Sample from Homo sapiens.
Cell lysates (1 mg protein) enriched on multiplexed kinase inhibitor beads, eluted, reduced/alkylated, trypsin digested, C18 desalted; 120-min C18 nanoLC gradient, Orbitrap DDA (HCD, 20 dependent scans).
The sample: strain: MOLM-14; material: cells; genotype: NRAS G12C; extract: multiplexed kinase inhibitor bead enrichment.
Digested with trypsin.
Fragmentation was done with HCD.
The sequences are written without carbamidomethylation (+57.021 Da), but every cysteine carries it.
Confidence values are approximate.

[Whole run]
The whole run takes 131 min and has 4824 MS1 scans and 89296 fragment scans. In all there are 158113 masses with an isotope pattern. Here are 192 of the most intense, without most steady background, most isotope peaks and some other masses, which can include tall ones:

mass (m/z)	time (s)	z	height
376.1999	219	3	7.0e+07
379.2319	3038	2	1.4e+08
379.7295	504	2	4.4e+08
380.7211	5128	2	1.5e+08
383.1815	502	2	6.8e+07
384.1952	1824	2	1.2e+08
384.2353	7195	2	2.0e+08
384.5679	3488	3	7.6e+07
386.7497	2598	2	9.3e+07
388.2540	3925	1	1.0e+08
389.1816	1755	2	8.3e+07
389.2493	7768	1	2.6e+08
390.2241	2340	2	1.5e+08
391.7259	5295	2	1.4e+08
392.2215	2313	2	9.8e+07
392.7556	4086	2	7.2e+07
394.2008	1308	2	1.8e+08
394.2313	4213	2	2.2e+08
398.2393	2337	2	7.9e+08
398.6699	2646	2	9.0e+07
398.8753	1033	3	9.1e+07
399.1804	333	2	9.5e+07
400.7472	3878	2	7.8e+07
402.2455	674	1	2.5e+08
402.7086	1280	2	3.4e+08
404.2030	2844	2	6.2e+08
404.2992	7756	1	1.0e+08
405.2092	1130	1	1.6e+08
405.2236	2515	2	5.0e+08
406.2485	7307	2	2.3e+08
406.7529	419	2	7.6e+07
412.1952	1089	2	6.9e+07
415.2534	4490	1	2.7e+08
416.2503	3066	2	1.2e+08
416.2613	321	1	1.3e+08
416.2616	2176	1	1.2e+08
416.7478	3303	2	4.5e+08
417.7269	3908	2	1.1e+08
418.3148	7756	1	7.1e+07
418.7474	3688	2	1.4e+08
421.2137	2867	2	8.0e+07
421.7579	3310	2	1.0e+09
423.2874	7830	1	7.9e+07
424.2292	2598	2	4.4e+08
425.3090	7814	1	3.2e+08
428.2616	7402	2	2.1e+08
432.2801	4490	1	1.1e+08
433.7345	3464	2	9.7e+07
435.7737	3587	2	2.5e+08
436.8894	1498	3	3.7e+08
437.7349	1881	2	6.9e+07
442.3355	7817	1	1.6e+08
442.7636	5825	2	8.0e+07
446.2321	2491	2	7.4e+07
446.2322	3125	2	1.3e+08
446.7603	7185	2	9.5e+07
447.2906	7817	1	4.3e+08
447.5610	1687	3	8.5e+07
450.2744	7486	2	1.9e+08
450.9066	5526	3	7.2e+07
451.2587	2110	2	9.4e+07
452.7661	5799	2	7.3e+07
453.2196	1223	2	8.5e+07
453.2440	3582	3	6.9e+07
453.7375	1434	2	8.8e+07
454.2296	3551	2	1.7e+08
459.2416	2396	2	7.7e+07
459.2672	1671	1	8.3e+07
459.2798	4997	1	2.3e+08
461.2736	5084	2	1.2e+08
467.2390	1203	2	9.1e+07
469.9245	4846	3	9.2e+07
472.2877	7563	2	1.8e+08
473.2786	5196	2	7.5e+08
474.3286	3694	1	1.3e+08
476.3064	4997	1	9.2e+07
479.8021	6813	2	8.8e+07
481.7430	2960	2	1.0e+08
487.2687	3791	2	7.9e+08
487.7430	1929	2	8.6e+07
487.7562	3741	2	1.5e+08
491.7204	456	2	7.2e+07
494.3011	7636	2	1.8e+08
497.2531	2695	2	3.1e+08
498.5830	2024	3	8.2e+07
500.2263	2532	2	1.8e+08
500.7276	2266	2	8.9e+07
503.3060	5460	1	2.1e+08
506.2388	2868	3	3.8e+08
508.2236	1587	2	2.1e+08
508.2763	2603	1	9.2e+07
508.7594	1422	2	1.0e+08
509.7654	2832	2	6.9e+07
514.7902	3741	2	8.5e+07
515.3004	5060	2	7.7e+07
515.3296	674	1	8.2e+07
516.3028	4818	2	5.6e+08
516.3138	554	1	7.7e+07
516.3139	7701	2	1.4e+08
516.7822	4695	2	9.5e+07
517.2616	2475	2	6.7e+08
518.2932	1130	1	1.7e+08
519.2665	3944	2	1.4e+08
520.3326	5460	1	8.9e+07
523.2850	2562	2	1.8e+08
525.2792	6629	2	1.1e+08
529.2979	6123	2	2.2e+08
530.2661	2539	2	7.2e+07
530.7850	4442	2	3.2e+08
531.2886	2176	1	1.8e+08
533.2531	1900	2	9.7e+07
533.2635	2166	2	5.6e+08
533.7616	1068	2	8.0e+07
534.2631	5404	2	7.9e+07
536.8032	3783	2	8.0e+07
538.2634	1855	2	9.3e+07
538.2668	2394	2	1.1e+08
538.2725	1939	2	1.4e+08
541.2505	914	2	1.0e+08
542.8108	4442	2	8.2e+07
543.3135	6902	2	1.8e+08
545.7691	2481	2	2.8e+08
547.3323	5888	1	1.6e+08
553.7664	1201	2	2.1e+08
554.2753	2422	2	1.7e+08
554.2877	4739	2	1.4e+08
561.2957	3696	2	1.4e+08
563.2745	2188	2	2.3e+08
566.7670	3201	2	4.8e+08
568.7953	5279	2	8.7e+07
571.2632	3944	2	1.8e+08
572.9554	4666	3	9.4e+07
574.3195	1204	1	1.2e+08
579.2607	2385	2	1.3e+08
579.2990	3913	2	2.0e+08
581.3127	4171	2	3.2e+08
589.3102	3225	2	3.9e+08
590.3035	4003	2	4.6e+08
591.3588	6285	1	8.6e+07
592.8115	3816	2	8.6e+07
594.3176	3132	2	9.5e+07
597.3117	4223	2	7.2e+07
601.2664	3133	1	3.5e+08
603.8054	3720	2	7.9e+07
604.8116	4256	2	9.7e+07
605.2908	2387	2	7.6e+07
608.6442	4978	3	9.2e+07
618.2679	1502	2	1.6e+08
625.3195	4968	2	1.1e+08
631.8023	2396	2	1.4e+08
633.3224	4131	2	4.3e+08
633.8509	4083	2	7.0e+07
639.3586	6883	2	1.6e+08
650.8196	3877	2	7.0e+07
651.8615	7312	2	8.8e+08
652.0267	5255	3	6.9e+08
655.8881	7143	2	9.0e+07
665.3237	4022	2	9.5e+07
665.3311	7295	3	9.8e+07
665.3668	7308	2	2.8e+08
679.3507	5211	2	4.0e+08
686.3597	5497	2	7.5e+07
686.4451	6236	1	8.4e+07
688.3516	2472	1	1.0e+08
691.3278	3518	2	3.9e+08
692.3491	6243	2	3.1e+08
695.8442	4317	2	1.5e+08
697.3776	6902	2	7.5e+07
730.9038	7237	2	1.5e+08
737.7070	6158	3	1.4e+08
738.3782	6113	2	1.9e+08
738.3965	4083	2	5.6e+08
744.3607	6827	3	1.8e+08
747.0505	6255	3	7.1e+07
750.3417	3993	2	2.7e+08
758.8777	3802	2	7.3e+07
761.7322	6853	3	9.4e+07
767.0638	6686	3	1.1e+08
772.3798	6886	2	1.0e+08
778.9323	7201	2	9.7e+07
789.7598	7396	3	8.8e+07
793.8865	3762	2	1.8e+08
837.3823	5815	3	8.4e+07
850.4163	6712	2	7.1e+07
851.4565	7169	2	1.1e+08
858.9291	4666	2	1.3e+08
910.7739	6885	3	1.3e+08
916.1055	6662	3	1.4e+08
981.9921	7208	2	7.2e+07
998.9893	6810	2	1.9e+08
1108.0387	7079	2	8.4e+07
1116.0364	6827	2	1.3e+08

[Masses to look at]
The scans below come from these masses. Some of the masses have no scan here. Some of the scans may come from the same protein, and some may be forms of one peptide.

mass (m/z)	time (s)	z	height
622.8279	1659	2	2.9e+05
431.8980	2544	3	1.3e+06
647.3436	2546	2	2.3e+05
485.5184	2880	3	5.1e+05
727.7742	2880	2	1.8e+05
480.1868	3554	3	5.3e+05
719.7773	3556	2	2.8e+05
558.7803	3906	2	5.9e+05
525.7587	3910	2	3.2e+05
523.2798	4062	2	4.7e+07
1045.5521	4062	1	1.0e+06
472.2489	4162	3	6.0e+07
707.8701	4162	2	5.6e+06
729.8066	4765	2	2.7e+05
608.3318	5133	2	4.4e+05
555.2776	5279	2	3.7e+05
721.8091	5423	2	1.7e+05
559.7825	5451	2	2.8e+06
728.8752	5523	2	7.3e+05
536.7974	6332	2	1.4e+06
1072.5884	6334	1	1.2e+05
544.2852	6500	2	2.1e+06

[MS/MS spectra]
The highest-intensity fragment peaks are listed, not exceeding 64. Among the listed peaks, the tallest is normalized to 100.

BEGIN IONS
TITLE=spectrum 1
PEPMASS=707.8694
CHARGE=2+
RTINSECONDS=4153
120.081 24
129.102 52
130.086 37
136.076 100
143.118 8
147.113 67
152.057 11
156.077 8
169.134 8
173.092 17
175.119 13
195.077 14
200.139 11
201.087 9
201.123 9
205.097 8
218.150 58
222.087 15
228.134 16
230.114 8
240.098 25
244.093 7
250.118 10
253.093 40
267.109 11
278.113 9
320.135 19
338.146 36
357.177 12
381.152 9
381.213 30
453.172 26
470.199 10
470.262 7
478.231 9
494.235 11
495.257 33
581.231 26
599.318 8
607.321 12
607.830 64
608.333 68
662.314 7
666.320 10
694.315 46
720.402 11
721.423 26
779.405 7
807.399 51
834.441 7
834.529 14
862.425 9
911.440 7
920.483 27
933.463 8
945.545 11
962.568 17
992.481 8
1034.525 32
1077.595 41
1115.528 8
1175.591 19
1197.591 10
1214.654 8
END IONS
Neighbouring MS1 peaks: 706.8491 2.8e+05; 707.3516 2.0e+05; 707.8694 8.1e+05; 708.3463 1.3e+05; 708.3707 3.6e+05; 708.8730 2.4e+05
Proposed peptide: AEHDQLLLNYAK - secure, 99%
Protein: Lamin-B1 (LMNB1, P20700)
Matched peaks:
- immonium Y, 136.076
- y(10)²⁺ 13C, 608.333
- y(1), 147.113
- y(10)²⁺, 607.830
- y(2), 218.150
- y(1)-H2O, 129.102
- b(7), 807.399
- b(6), 694.315
- y(9), 1077.595
- int HD, 253.093
- y(1)-NH3, 130.086
- b(3), 338.146
- y(4), 495.257
- b(9), 1034.525
- y(3), 381.213
- b(8), 920.483
- y(6), 721.423
- b(5), 581.231
- b(4), 453.172
- b(3)-H2O, 320.135
- y(8), 962.568
- a(2), 173.092
- int LN, 228.134
- int DQL, 357.177
- int HDQL, 494.235
- y(2)-H2O, 200.139
- y(8)-NH3, 945.545
- int EH, 267.109
- a(6), 666.320
- b(10), 1197.591
- int NY-CO, 250.118
- y(4)-NH3, 478.231
- int HDQ, 381.152
- int NY, 278.113
- y(2)-NH3, 201.123
- b(2), 201.087
- y(10)-NH3²⁺, 599.318
- y(10), 1214.654
- int DQLL, 470.262
- a(7), 779.405
- int DQ, 244.093

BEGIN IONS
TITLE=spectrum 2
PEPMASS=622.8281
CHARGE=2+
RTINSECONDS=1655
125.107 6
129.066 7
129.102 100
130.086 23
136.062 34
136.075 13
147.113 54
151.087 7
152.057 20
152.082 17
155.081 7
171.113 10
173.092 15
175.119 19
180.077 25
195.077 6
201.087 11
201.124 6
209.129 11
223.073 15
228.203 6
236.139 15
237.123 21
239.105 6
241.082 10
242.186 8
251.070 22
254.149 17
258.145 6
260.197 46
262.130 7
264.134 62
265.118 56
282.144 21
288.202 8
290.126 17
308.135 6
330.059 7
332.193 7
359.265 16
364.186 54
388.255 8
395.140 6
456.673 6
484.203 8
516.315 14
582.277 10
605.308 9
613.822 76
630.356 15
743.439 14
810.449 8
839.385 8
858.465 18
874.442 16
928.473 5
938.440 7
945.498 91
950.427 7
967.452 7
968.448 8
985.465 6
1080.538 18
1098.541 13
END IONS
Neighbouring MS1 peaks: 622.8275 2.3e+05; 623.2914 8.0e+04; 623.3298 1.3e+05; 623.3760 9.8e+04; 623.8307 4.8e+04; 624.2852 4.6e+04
Proposed peptide: [Acetyl]-KESDLNGAQIK - probable, 90%
Protein: Lamin-B1 (LMNB1, P20700)
Matched peaks:
- y(1)-H2O, 129.102
- y(9), 945.498
- prec-H2O²⁺, 613.822
- y(1), 147.113
- y(2), 260.197
- y(1)-NH3, 130.086
- b(2)-H2O, 282.144
- b(10)-H2O, 1080.538
- y(8), 858.465
- y(6), 630.356
- y(7), 743.439
- y(5), 516.315
- b(10), 1098.541
- b(1), 171.113
- b(9)-H2O 13C, 968.448
- y(3), 388.255
- y(2)-H2O, 242.186
- b(4)-H2O, 484.203
- b(8)-H2O, 839.385
- b(9)-H2O, 967.452
- b(9), 985.465
- y(9)-NH3, 928.473

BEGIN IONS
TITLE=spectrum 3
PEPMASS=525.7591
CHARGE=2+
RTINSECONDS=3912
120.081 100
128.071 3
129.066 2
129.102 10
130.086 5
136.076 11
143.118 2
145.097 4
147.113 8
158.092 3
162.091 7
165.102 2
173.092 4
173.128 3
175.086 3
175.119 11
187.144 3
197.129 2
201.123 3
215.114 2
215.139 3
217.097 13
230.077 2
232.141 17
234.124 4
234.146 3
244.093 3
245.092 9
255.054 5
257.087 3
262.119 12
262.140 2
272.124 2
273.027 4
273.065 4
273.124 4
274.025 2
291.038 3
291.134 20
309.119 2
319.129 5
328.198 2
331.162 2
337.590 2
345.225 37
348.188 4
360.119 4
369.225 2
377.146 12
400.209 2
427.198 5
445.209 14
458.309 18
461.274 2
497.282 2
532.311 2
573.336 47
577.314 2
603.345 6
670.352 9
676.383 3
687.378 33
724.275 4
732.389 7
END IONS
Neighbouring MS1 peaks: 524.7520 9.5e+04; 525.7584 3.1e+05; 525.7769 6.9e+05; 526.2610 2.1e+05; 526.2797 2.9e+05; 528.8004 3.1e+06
Proposed peptide: [Delta:H(2)C(2)]-EYEAALNSK - uncertain, 40%
Protein: Lamin-B1 (LMNB1, P20700), if the peptide is right
Matched peaks:
- a(2), 291.134
- immonium Y, 136.076
- y(1)-H2O, 129.102
- y(1), 147.113
- y(7), 732.389
- y(6), 603.345
- b(2), 319.129
- y(1)-NH3, 130.086
- y(3), 348.188
- y(2), 234.146
- a(1), 128.071
- y(4), 461.274
- y(5), 532.311
- y(3)-NH3, 331.162

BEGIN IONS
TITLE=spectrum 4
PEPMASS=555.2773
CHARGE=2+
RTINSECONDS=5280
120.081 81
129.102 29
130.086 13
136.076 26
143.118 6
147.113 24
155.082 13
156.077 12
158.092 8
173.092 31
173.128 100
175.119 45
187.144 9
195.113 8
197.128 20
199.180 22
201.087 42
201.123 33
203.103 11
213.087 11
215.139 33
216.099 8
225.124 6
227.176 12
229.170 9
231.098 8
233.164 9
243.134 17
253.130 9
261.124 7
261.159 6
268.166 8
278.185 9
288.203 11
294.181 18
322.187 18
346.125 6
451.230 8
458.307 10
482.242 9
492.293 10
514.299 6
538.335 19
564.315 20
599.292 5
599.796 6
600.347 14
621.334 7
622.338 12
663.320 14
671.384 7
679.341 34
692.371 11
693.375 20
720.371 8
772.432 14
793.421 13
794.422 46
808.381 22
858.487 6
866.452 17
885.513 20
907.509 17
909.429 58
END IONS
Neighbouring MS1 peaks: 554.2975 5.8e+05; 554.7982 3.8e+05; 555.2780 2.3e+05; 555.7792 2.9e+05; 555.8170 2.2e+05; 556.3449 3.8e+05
Proposed peptide: SLTEDLEFR - secure, 99%
Protein: Lamin-B1 (LMNB1, P20700)
Matched peaks:
- a(2), 173.128
- immonium F, 120.081
- y(7), 909.429
- y(1), 175.119
- y(5), 679.341
- b(2), 201.123
- y(6), 808.381
- y(4), 564.315
- y(2), 322.187
- y(1)-NH3, 158.092
- y(3), 451.230
- int TED, 346.125

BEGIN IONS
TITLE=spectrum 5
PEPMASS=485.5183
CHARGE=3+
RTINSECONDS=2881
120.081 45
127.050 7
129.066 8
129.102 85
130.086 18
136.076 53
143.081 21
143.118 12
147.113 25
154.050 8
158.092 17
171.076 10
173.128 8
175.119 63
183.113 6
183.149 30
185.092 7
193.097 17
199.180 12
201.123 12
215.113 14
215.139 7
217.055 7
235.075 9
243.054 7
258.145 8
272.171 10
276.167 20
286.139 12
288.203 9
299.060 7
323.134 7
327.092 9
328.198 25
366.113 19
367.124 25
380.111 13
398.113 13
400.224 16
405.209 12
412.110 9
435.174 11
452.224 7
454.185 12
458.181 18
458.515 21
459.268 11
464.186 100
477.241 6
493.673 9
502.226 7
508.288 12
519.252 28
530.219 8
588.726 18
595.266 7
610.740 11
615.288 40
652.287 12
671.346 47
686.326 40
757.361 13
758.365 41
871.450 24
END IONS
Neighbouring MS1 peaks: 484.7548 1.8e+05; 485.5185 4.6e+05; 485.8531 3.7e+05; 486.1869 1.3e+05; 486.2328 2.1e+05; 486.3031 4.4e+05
Proposed peptide: SM[Oxidation]YEEEINETR plus a calcium ion in place of two protons (+37.947 Da), site not determined - probable, 90%
Protein: Lamin-B1 (LMNB1, P20700)
Matched peaks:
- prec-CH4SO³⁺, 464.186
- y(1), 175.119
- immonium Y, 136.076
- y(4), 519.252
- y(2), 276.167
- y(1)-NH3, 158.092
- y(3), 405.209
- y(9)²⁺, 610.740
- b(2)-CH4SO, 171.076
- b(2), 235.075
- y(4)-NH3, 502.226

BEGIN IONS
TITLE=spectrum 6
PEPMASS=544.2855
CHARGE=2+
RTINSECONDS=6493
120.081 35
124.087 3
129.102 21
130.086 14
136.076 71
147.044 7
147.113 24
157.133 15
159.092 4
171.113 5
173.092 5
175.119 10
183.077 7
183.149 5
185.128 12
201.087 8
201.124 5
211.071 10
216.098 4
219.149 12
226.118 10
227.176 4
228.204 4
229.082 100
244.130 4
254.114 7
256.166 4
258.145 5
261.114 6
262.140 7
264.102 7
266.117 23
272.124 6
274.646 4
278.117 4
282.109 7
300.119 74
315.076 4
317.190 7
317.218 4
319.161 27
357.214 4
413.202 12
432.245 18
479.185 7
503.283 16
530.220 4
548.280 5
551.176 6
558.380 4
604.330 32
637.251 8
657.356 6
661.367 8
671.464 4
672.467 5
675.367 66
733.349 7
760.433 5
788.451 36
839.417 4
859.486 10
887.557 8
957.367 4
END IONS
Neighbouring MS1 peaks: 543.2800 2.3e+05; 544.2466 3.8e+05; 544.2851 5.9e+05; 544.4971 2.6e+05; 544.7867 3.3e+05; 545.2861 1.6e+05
Proposed peptide: [Acetyl]-DAALATALGDK - favoured, 75%
Protein: Lamin-B1 (LMNB1, P20700), if the peptide is right
Matched peaks:
- b(2), 229.082
- b(3), 300.119
- y(7), 675.367
- y(8), 788.451
- y(6), 604.330
- y(3), 319.161
- y(1), 147.113
- y(1)-H2O, 129.102
- y(4), 432.245
- y(5), 503.283
- int AL-CO, 157.133
- y(1)-NH3, 130.086
- b(4), 413.202
- int AL, 185.128
- b(2)-H2O, 211.071
- y(9), 859.486
- a(2), 201.087
- y(2), 262.140
- b(3)-H2O, 282.109
- y(7)-H2O, 657.356
- a(3), 272.124
- int LG, 171.113
- int AT, 173.092
- y(2)-H2O, 244.130
- int AAL, 256.166
- int ALAT, 357.214

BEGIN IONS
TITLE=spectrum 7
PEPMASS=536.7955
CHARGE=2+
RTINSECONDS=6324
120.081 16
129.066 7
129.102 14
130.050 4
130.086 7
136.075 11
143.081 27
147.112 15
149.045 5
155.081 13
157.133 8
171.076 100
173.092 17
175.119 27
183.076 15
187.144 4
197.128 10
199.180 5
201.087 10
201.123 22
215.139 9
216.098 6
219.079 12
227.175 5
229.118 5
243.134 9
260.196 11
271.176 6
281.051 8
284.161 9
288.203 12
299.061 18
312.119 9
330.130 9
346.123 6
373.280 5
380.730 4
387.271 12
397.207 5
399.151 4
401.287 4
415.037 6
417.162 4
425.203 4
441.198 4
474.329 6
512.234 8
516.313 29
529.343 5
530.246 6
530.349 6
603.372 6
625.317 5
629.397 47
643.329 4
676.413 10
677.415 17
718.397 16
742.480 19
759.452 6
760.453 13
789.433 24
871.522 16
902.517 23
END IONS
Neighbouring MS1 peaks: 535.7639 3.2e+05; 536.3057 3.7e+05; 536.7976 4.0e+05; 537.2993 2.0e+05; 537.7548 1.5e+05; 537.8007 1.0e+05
Proposed peptide: [Acetyl]-QLADETLLK - probable, 90%
Protein: Lamin-B1 (LMNB1, P20700)
Matched peaks:
- b(1), 171.076
- a(1), 143.081
- y(7), 789.433
- y(8), 902.517
- y(6), 718.397
- y(1), 147.112
- y(1)-H2O, 129.102
- y(2), 260.196
- b(2), 284.161
- y(1)-NH3, 130.086
- y(5), 603.372
- int DET, 346.123
- y(4), 474.329
- y(3), 373.280
- int ADET, 417.162

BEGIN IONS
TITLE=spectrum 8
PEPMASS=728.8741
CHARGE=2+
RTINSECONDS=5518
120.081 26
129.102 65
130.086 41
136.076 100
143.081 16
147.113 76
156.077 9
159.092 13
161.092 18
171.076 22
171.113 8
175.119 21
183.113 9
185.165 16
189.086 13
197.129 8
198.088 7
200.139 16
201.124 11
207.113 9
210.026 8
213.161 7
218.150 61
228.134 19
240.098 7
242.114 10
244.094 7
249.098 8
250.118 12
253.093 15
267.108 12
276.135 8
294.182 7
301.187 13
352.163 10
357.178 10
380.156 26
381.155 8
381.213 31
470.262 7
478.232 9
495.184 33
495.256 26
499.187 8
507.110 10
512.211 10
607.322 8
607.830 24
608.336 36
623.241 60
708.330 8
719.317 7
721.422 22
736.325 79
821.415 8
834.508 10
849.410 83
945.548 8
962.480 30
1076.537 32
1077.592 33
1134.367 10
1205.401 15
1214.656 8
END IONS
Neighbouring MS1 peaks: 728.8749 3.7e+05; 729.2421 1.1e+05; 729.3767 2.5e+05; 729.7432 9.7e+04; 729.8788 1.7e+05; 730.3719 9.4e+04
Against scan 1, the neutral mass is about 42.01 Da heavier. Shared peaks include scan 1's y(1), y(2), y(3), y(4), y(6), y(9), y(10) and y(10)²⁺. Shifted by that mass: scan 1's b(3) to 380.156, b(4) to 495.184, b(5) to 623.241, b(6) to 736.325, b(7) to 849.410.
Proposed peptide: [Acetyl]-AEHDQLLLNYAK - probable, 90%
Protein: Lamin-B1 (LMNB1, P20700)
Matched peaks:
- immonium Y, 136.076
- b(7), 849.410
- b(6), 736.325
- y(1), 147.113
- y(1)-H2O, 129.102
- y(2), 218.150
- b(5), 623.241
- y(1)-NH3, 130.086
- y(5), 608.336
- b(4), 495.184
- y(9), 1077.592
- b(9), 1076.537
- y(3), 381.213
- b(3), 380.156
- y(4), 495.256
- y(10)²⁺, 607.830
- y(6), 721.422
- int LN, 228.134
- y(2)-H2O, 200.139
- int HD, 253.093
- int EH, 267.108
- y(2)-NH3, 201.124
- a(3), 352.163
- int DQL, 357.178
- y(7), 834.508
- y(4)-NH3, 478.232
- a(7), 821.415
- a(6), 708.330
- int EH-H2O, 249.098
- int HDQ, 381.155
- y(8)-NH3, 945.548
- y(10), 1214.656
- int DQLL, 470.262
- int DQ, 244.094

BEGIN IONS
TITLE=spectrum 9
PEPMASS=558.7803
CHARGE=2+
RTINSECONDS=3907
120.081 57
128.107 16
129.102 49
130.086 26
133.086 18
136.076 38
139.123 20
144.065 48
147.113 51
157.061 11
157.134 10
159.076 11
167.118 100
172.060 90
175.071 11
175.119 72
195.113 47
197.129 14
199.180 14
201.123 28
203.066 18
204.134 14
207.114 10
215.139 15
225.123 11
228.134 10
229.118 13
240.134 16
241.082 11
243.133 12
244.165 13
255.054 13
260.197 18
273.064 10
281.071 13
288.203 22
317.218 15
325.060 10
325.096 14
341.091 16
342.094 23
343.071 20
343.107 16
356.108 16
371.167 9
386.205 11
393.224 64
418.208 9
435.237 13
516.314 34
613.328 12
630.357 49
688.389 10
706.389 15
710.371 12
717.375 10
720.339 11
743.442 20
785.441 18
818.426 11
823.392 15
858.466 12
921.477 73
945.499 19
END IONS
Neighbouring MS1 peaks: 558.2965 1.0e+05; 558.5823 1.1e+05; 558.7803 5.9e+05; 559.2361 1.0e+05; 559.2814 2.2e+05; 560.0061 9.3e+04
Compared with scan 2, the neutral mass is about 128.10 Da lighter. The peaks in common include that scan's y(1), y(2), y(5), y(6), y(7), y(8) and y(9).
Proposed peptide: [Acetyl]-ESDLNGAQIK - probable, 85%
Protein: Lamin-B1 (LMNB1, P20700)
Matched peaks:
- b(1), 172.060
- y(1), 147.113
- y(1)-H2O, 129.102
- y(6), 630.357
- a(1), 144.065
- y(5), 516.314
- y(1)-NH3, 130.086
- y(7), 743.442
- y(9), 945.499
- y(2), 260.197
- b(3)-H2O, 356.108
- y(6)-NH3, 613.328
- y(8), 858.466
- b(2)-H2O, 241.082
- int NGAQ, 371.167

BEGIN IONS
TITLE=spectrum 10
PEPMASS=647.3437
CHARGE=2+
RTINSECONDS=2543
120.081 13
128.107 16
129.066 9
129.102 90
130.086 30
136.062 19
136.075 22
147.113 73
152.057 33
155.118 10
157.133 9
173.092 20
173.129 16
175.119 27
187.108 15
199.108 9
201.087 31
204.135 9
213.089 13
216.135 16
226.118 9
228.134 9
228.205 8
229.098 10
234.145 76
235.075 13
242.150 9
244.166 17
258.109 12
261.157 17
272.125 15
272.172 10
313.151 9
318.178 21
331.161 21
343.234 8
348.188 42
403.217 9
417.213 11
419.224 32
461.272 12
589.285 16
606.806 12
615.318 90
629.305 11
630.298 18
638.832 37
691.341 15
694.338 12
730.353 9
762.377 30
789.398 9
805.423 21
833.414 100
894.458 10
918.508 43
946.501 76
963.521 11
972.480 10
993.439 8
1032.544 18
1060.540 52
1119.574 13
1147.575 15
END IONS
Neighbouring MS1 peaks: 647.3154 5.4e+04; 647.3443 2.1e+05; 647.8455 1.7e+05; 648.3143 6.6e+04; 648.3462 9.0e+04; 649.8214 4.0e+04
Proposed peptide: LREYEAALNSK - secure, 99%
Protein: Lamin-B1 (LMNB1, P20700)
Matched peaks:
- b(7), 833.414
- y(1)-H2O, 129.102
- b(8), 946.501
- y(2), 234.145
- y(1), 147.113
- b(9), 1060.540
- a(8), 918.508
- y(3), 348.188
- prec-NH3²⁺, 638.832
- int EA, 201.087
- y(1)-NH3, 130.086
- b(6), 762.377
- immonium Y, 136.075
- y(3)-NH3, 331.161
- a(7), 805.423
- int EA-CO, 173.092
- a(9), 1032.544
- y(2)-H2O, 216.135
- b(5), 691.341
- int EAA, 272.125
- b(10), 1147.575
- a(10), 1119.574
- y(4), 461.272
- b(7)²⁺, 417.213
- int LN, 228.134

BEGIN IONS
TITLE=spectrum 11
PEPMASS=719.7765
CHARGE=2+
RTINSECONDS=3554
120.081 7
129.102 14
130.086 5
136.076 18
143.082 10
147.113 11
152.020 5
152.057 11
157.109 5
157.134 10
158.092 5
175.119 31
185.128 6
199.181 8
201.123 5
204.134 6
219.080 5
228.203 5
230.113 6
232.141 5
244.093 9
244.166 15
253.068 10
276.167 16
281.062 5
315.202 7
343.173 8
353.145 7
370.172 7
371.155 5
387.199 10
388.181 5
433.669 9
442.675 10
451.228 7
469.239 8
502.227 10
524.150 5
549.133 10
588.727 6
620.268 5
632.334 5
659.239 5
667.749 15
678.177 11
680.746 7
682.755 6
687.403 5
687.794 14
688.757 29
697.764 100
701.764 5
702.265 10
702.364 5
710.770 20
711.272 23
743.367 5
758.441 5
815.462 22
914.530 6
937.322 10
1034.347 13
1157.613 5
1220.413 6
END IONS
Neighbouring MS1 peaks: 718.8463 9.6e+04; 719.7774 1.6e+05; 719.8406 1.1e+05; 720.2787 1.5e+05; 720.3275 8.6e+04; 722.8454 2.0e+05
Compared with scan 5, the neutral mass is about 15.99 Da lighter. Shared peaks include scan 5's y(1) and y(2). Moved by the same mass: that scan's b(2) to 219.080.
Proposed peptide: SMYEEEINETR and a calcium ion in place of two protons (+37.947 Da), position not fixed by the fragments - probable, 90%
Protein: Lamin-B1 (LMNB1, P20700)
Matched peaks:
- y(1), 175.119
- prec-NH3²⁺, 711.272
- prec-H2O²⁺, 710.770
- immonium Y, 136.076
- y(2), 276.167
- y(10)-NH3²⁺, 667.749
- b(8), 1034.347
- b(5), 678.177
- y(4)-NH3, 502.227
- b(4), 549.133
- y(3)-H2O, 387.199
- y(3)-NH3, 388.181
- y(1)-NH3, 158.092
- b(2), 219.080
- y(1)-H2O, 157.109
- y(5), 632.334
- y(6)-H2O, 743.367

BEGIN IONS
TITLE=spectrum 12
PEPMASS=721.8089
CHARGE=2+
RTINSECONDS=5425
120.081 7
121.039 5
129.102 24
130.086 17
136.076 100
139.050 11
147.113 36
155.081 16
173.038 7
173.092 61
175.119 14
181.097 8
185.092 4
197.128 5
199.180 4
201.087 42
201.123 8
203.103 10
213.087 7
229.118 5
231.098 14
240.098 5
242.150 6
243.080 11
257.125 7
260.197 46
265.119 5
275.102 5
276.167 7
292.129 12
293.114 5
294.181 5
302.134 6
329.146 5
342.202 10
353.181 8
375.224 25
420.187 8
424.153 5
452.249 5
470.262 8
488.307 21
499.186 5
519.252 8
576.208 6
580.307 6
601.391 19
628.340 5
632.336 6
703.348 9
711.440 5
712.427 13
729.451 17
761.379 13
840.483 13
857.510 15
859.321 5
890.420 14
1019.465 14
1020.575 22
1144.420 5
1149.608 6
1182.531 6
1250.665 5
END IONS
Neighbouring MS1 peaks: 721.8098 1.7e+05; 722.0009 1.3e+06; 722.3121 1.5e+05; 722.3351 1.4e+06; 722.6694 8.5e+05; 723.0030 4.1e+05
Relative to scan 11, this peptide measures about 4.06 Da heavier. Shared peaks include scan 11's y(1), y(2) and y(5).
Proposed peptide: [Acetyl]-SMYEEEINETR - favoured, 75%
Protein: Lamin-B1 (LMNB1, P20700), if the peptide is right
Matched peaks:
- immonium Y, 136.076
- y(8), 1019.465
- y(7), 890.420
- y(1), 175.119
- y(6), 761.379
- b(2)-H2O, 243.080
- y(4), 519.252
- y(2), 276.167
- y(5), 632.336
- y(9), 1182.531
- b(3), 424.153

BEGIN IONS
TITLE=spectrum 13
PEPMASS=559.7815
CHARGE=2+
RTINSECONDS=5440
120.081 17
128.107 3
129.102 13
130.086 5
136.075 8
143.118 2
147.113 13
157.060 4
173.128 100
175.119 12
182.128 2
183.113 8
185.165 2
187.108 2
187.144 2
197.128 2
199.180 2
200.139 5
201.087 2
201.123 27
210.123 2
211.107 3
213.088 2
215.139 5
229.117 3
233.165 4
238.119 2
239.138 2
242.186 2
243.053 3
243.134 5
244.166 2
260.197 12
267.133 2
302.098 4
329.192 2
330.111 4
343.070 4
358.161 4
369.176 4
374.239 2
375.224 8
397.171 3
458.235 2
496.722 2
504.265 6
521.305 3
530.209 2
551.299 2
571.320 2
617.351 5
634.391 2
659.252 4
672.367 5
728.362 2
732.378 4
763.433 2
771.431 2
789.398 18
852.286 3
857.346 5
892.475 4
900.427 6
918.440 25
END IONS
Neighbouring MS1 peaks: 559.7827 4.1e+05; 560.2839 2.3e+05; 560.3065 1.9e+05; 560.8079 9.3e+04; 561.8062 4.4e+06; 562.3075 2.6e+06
Proposed peptide: SLEGDLEDLK - secure, 99%
Protein: Lamin-B1 (LMNB1, P20700)
Matched peaks:
- a(2), 173.128
- b(2), 201.123
- y(8), 918.440
- y(7), 789.398
- y(1), 147.113
- y(1)-H2O, 129.102
- y(2), 260.197
- b(2)-H2O, 183.113
- y(3), 375.224
- y(4), 504.265
- y(8)-H2O, 900.427
- y(5), 617.351
- y(1)-NH3, 130.086
- int LE, 243.134
- int LE-CO, 215.139
- b(4)-H2O, 369.176
- int EGD, 302.098
- int DLE, 358.161
- y(6), 732.378
- int DL, 229.117
- y(2)-H2O, 242.186

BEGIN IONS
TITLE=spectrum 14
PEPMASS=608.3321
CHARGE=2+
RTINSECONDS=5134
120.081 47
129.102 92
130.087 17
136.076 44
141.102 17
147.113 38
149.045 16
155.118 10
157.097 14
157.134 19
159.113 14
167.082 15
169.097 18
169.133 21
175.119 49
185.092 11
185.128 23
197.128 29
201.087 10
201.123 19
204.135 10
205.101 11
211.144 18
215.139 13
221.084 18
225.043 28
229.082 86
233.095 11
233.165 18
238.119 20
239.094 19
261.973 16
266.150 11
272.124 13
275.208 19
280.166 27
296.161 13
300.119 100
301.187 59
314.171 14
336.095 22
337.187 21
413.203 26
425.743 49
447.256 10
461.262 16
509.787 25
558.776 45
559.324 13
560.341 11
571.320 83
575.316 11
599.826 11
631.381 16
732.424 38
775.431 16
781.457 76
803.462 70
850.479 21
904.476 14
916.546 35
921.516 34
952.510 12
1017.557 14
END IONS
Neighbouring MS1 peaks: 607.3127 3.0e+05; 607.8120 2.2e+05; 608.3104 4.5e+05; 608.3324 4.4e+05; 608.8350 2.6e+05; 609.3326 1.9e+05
Proposed peptide: [Acetyl]-DAALATALGDKK - favoured, 65%
Protein: Lamin-B1 (LMNB1, P20700), if the peptide is right
Matched peaks:
- b(3), 300.119
- y(1)-H2O, 129.102
- b(2), 229.082
- y(8), 803.462
- y(1), 147.113
- y(7), 732.424
- y(9), 916.546
- b(4), 413.203
- y(2), 275.208
- y(1)-NH3, 130.087
- y(6), 631.381
- a(3), 272.124
- y(5), 560.341
- a(2), 201.087
- y(4), 447.256

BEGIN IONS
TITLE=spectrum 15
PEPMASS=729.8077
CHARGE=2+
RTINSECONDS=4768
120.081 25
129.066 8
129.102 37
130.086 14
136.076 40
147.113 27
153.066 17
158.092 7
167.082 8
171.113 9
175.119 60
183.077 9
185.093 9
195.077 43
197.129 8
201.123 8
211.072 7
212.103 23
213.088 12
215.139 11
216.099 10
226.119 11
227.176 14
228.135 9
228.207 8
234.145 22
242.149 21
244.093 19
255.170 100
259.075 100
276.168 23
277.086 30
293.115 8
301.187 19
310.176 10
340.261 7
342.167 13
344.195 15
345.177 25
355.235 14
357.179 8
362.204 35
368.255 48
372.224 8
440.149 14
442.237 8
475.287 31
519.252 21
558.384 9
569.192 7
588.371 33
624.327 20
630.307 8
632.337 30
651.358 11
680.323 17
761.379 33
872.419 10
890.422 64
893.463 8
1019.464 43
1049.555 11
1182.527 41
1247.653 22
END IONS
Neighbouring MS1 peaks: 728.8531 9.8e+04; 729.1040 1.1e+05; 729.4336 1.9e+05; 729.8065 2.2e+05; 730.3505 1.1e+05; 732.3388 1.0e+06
Compared with scan 5, this peptide measures about 4.07 Da heavier. Shared peaks include scan 5's y(1), y(2) and y(4).
Proposed peptide: [Acetyl]-SM[Oxidation]YEEEINETR - probable, 90%
Protein: Lamin-B1 (LMNB1, P20700)
Matched peaks:
- b(2)-H2O, 259.075
- y(7), 890.422
- y(1), 175.119
- y(8), 1019.464
- y(9), 1182.527
- immonium Y, 136.076
- y(6), 761.379
- b(2), 277.086
- y(5), 632.337
- y(2), 276.168
- y(4), 519.252
- b(3), 440.149
- b(2)-CH4SO, 213.088
- y(7)-H2O, 872.419
- int EIN, 357.179
- b(4), 569.192
- y(1)-NH3, 158.092

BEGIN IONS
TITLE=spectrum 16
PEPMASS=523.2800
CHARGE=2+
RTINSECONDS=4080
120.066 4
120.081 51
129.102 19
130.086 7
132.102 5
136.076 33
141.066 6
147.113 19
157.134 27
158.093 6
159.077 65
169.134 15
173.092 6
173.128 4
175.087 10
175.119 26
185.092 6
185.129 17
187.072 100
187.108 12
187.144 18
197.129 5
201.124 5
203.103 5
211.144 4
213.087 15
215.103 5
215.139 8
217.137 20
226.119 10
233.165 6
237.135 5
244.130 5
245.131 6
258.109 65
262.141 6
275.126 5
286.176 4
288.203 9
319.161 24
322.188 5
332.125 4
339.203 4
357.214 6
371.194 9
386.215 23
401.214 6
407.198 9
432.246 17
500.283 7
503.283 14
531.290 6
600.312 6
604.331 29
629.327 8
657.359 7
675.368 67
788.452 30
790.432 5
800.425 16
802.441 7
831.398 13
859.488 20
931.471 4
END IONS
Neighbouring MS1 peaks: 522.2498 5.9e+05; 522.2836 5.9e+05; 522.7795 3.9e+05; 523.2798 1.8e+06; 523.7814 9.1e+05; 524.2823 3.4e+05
Proposed peptide: DAALATALGDK - secure, 99%
Protein: Lamin-B1 (LMNB1, P20700)
Matched peaks:
- b(2), 187.072
- y(7), 675.368
- a(2), 159.077
- b(3), 258.109
- y(8), 788.452
- y(6), 604.331
- int AL-CO, 157.134
- y(3), 319.161
- y(8)-NH3²⁺, 386.215
- y(9), 859.488
- y(1)-H2O, 129.102
- y(1), 147.113
- int AL, 185.129
- y(4), 432.246
- y(5), 503.283
- b(4), 371.194
- y(1)-NH3, 130.086
- y(7)-H2O, 657.359
- y(2), 262.141
- int ALAT, 357.214
- int AT, 173.092
- y(2)-H2O, 244.130
- int LAT, 286.176

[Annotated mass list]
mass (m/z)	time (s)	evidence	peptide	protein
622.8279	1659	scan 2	[Acetyl]-KESDLNGAQIK	LMNB1
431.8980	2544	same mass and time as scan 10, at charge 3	LREYEAALNSK	LMNB1
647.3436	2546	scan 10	LREYEAALNSK	LMNB1
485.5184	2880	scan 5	SM[Oxidation]YEEEINETR plus a calcium ion in place of two protons (+37.947 Da), site not determined	LMNB1
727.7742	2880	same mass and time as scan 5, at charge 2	SM[Oxidation]YEEEINETR plus a calcium ion in place of two protons (+37.947 Da), site not determined	LMNB1
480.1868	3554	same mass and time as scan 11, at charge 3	SMYEEEINETR and a calcium ion in place of two protons (+37.947 Da), position not fixed by the fragments	LMNB1
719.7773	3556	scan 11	SMYEEEINETR with a calcium ion in place of two protons (+37.947 Da) (unlocalised)	LMNB1
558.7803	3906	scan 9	[Acetyl]-ESDLNGAQIK	LMNB1
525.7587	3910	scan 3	[Delta:H(2)C(2)]-EYEAALNSK (only a guess)	LMNB1, if the peptide is right
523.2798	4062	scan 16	DAALATALGDK	LMNB1
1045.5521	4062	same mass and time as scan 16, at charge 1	DAALATALGDK	LMNB1
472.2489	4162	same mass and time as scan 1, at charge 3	AEHDQLLLNYAK	LMNB1
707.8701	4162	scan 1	AEHDQLLLNYAK	LMNB1
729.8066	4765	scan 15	[Acetyl]-SM[Oxidation]YEEEINETR	LMNB1
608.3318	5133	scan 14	[Acetyl]-DAALATALGDKK (uncertain)	LMNB1, if the peptide is right
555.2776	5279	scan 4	SLTEDLEFR	LMNB1
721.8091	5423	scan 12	[Acetyl]-SMYEEEINETR (uncertain)	LMNB1, if the peptide is right
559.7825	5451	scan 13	SLEGDLEDLK	LMNB1
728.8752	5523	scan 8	[Acetyl]-AEHDQLLLNYAK	LMNB1
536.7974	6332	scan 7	[Acetyl]-QLADETLLK	LMNB1
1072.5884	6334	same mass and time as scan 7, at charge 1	[Acetyl]-QLADETLLK	LMNB1
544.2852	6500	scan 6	[Acetyl]-DAALATALGDK (uncertain)	LMNB1, if the peptide is right

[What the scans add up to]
- Scans 1, 2, 4, 5, 7, 8, 9, 10, 11, 13, 15 and 16: 9 peptides of Lamin-B1 (LMNB1, P20700). These scans cover residues 112-156, 158-167, 183-191, 200-208 and 210-220 of its 586 residues. Scans 3, 6, 12 and 14 may belong here too.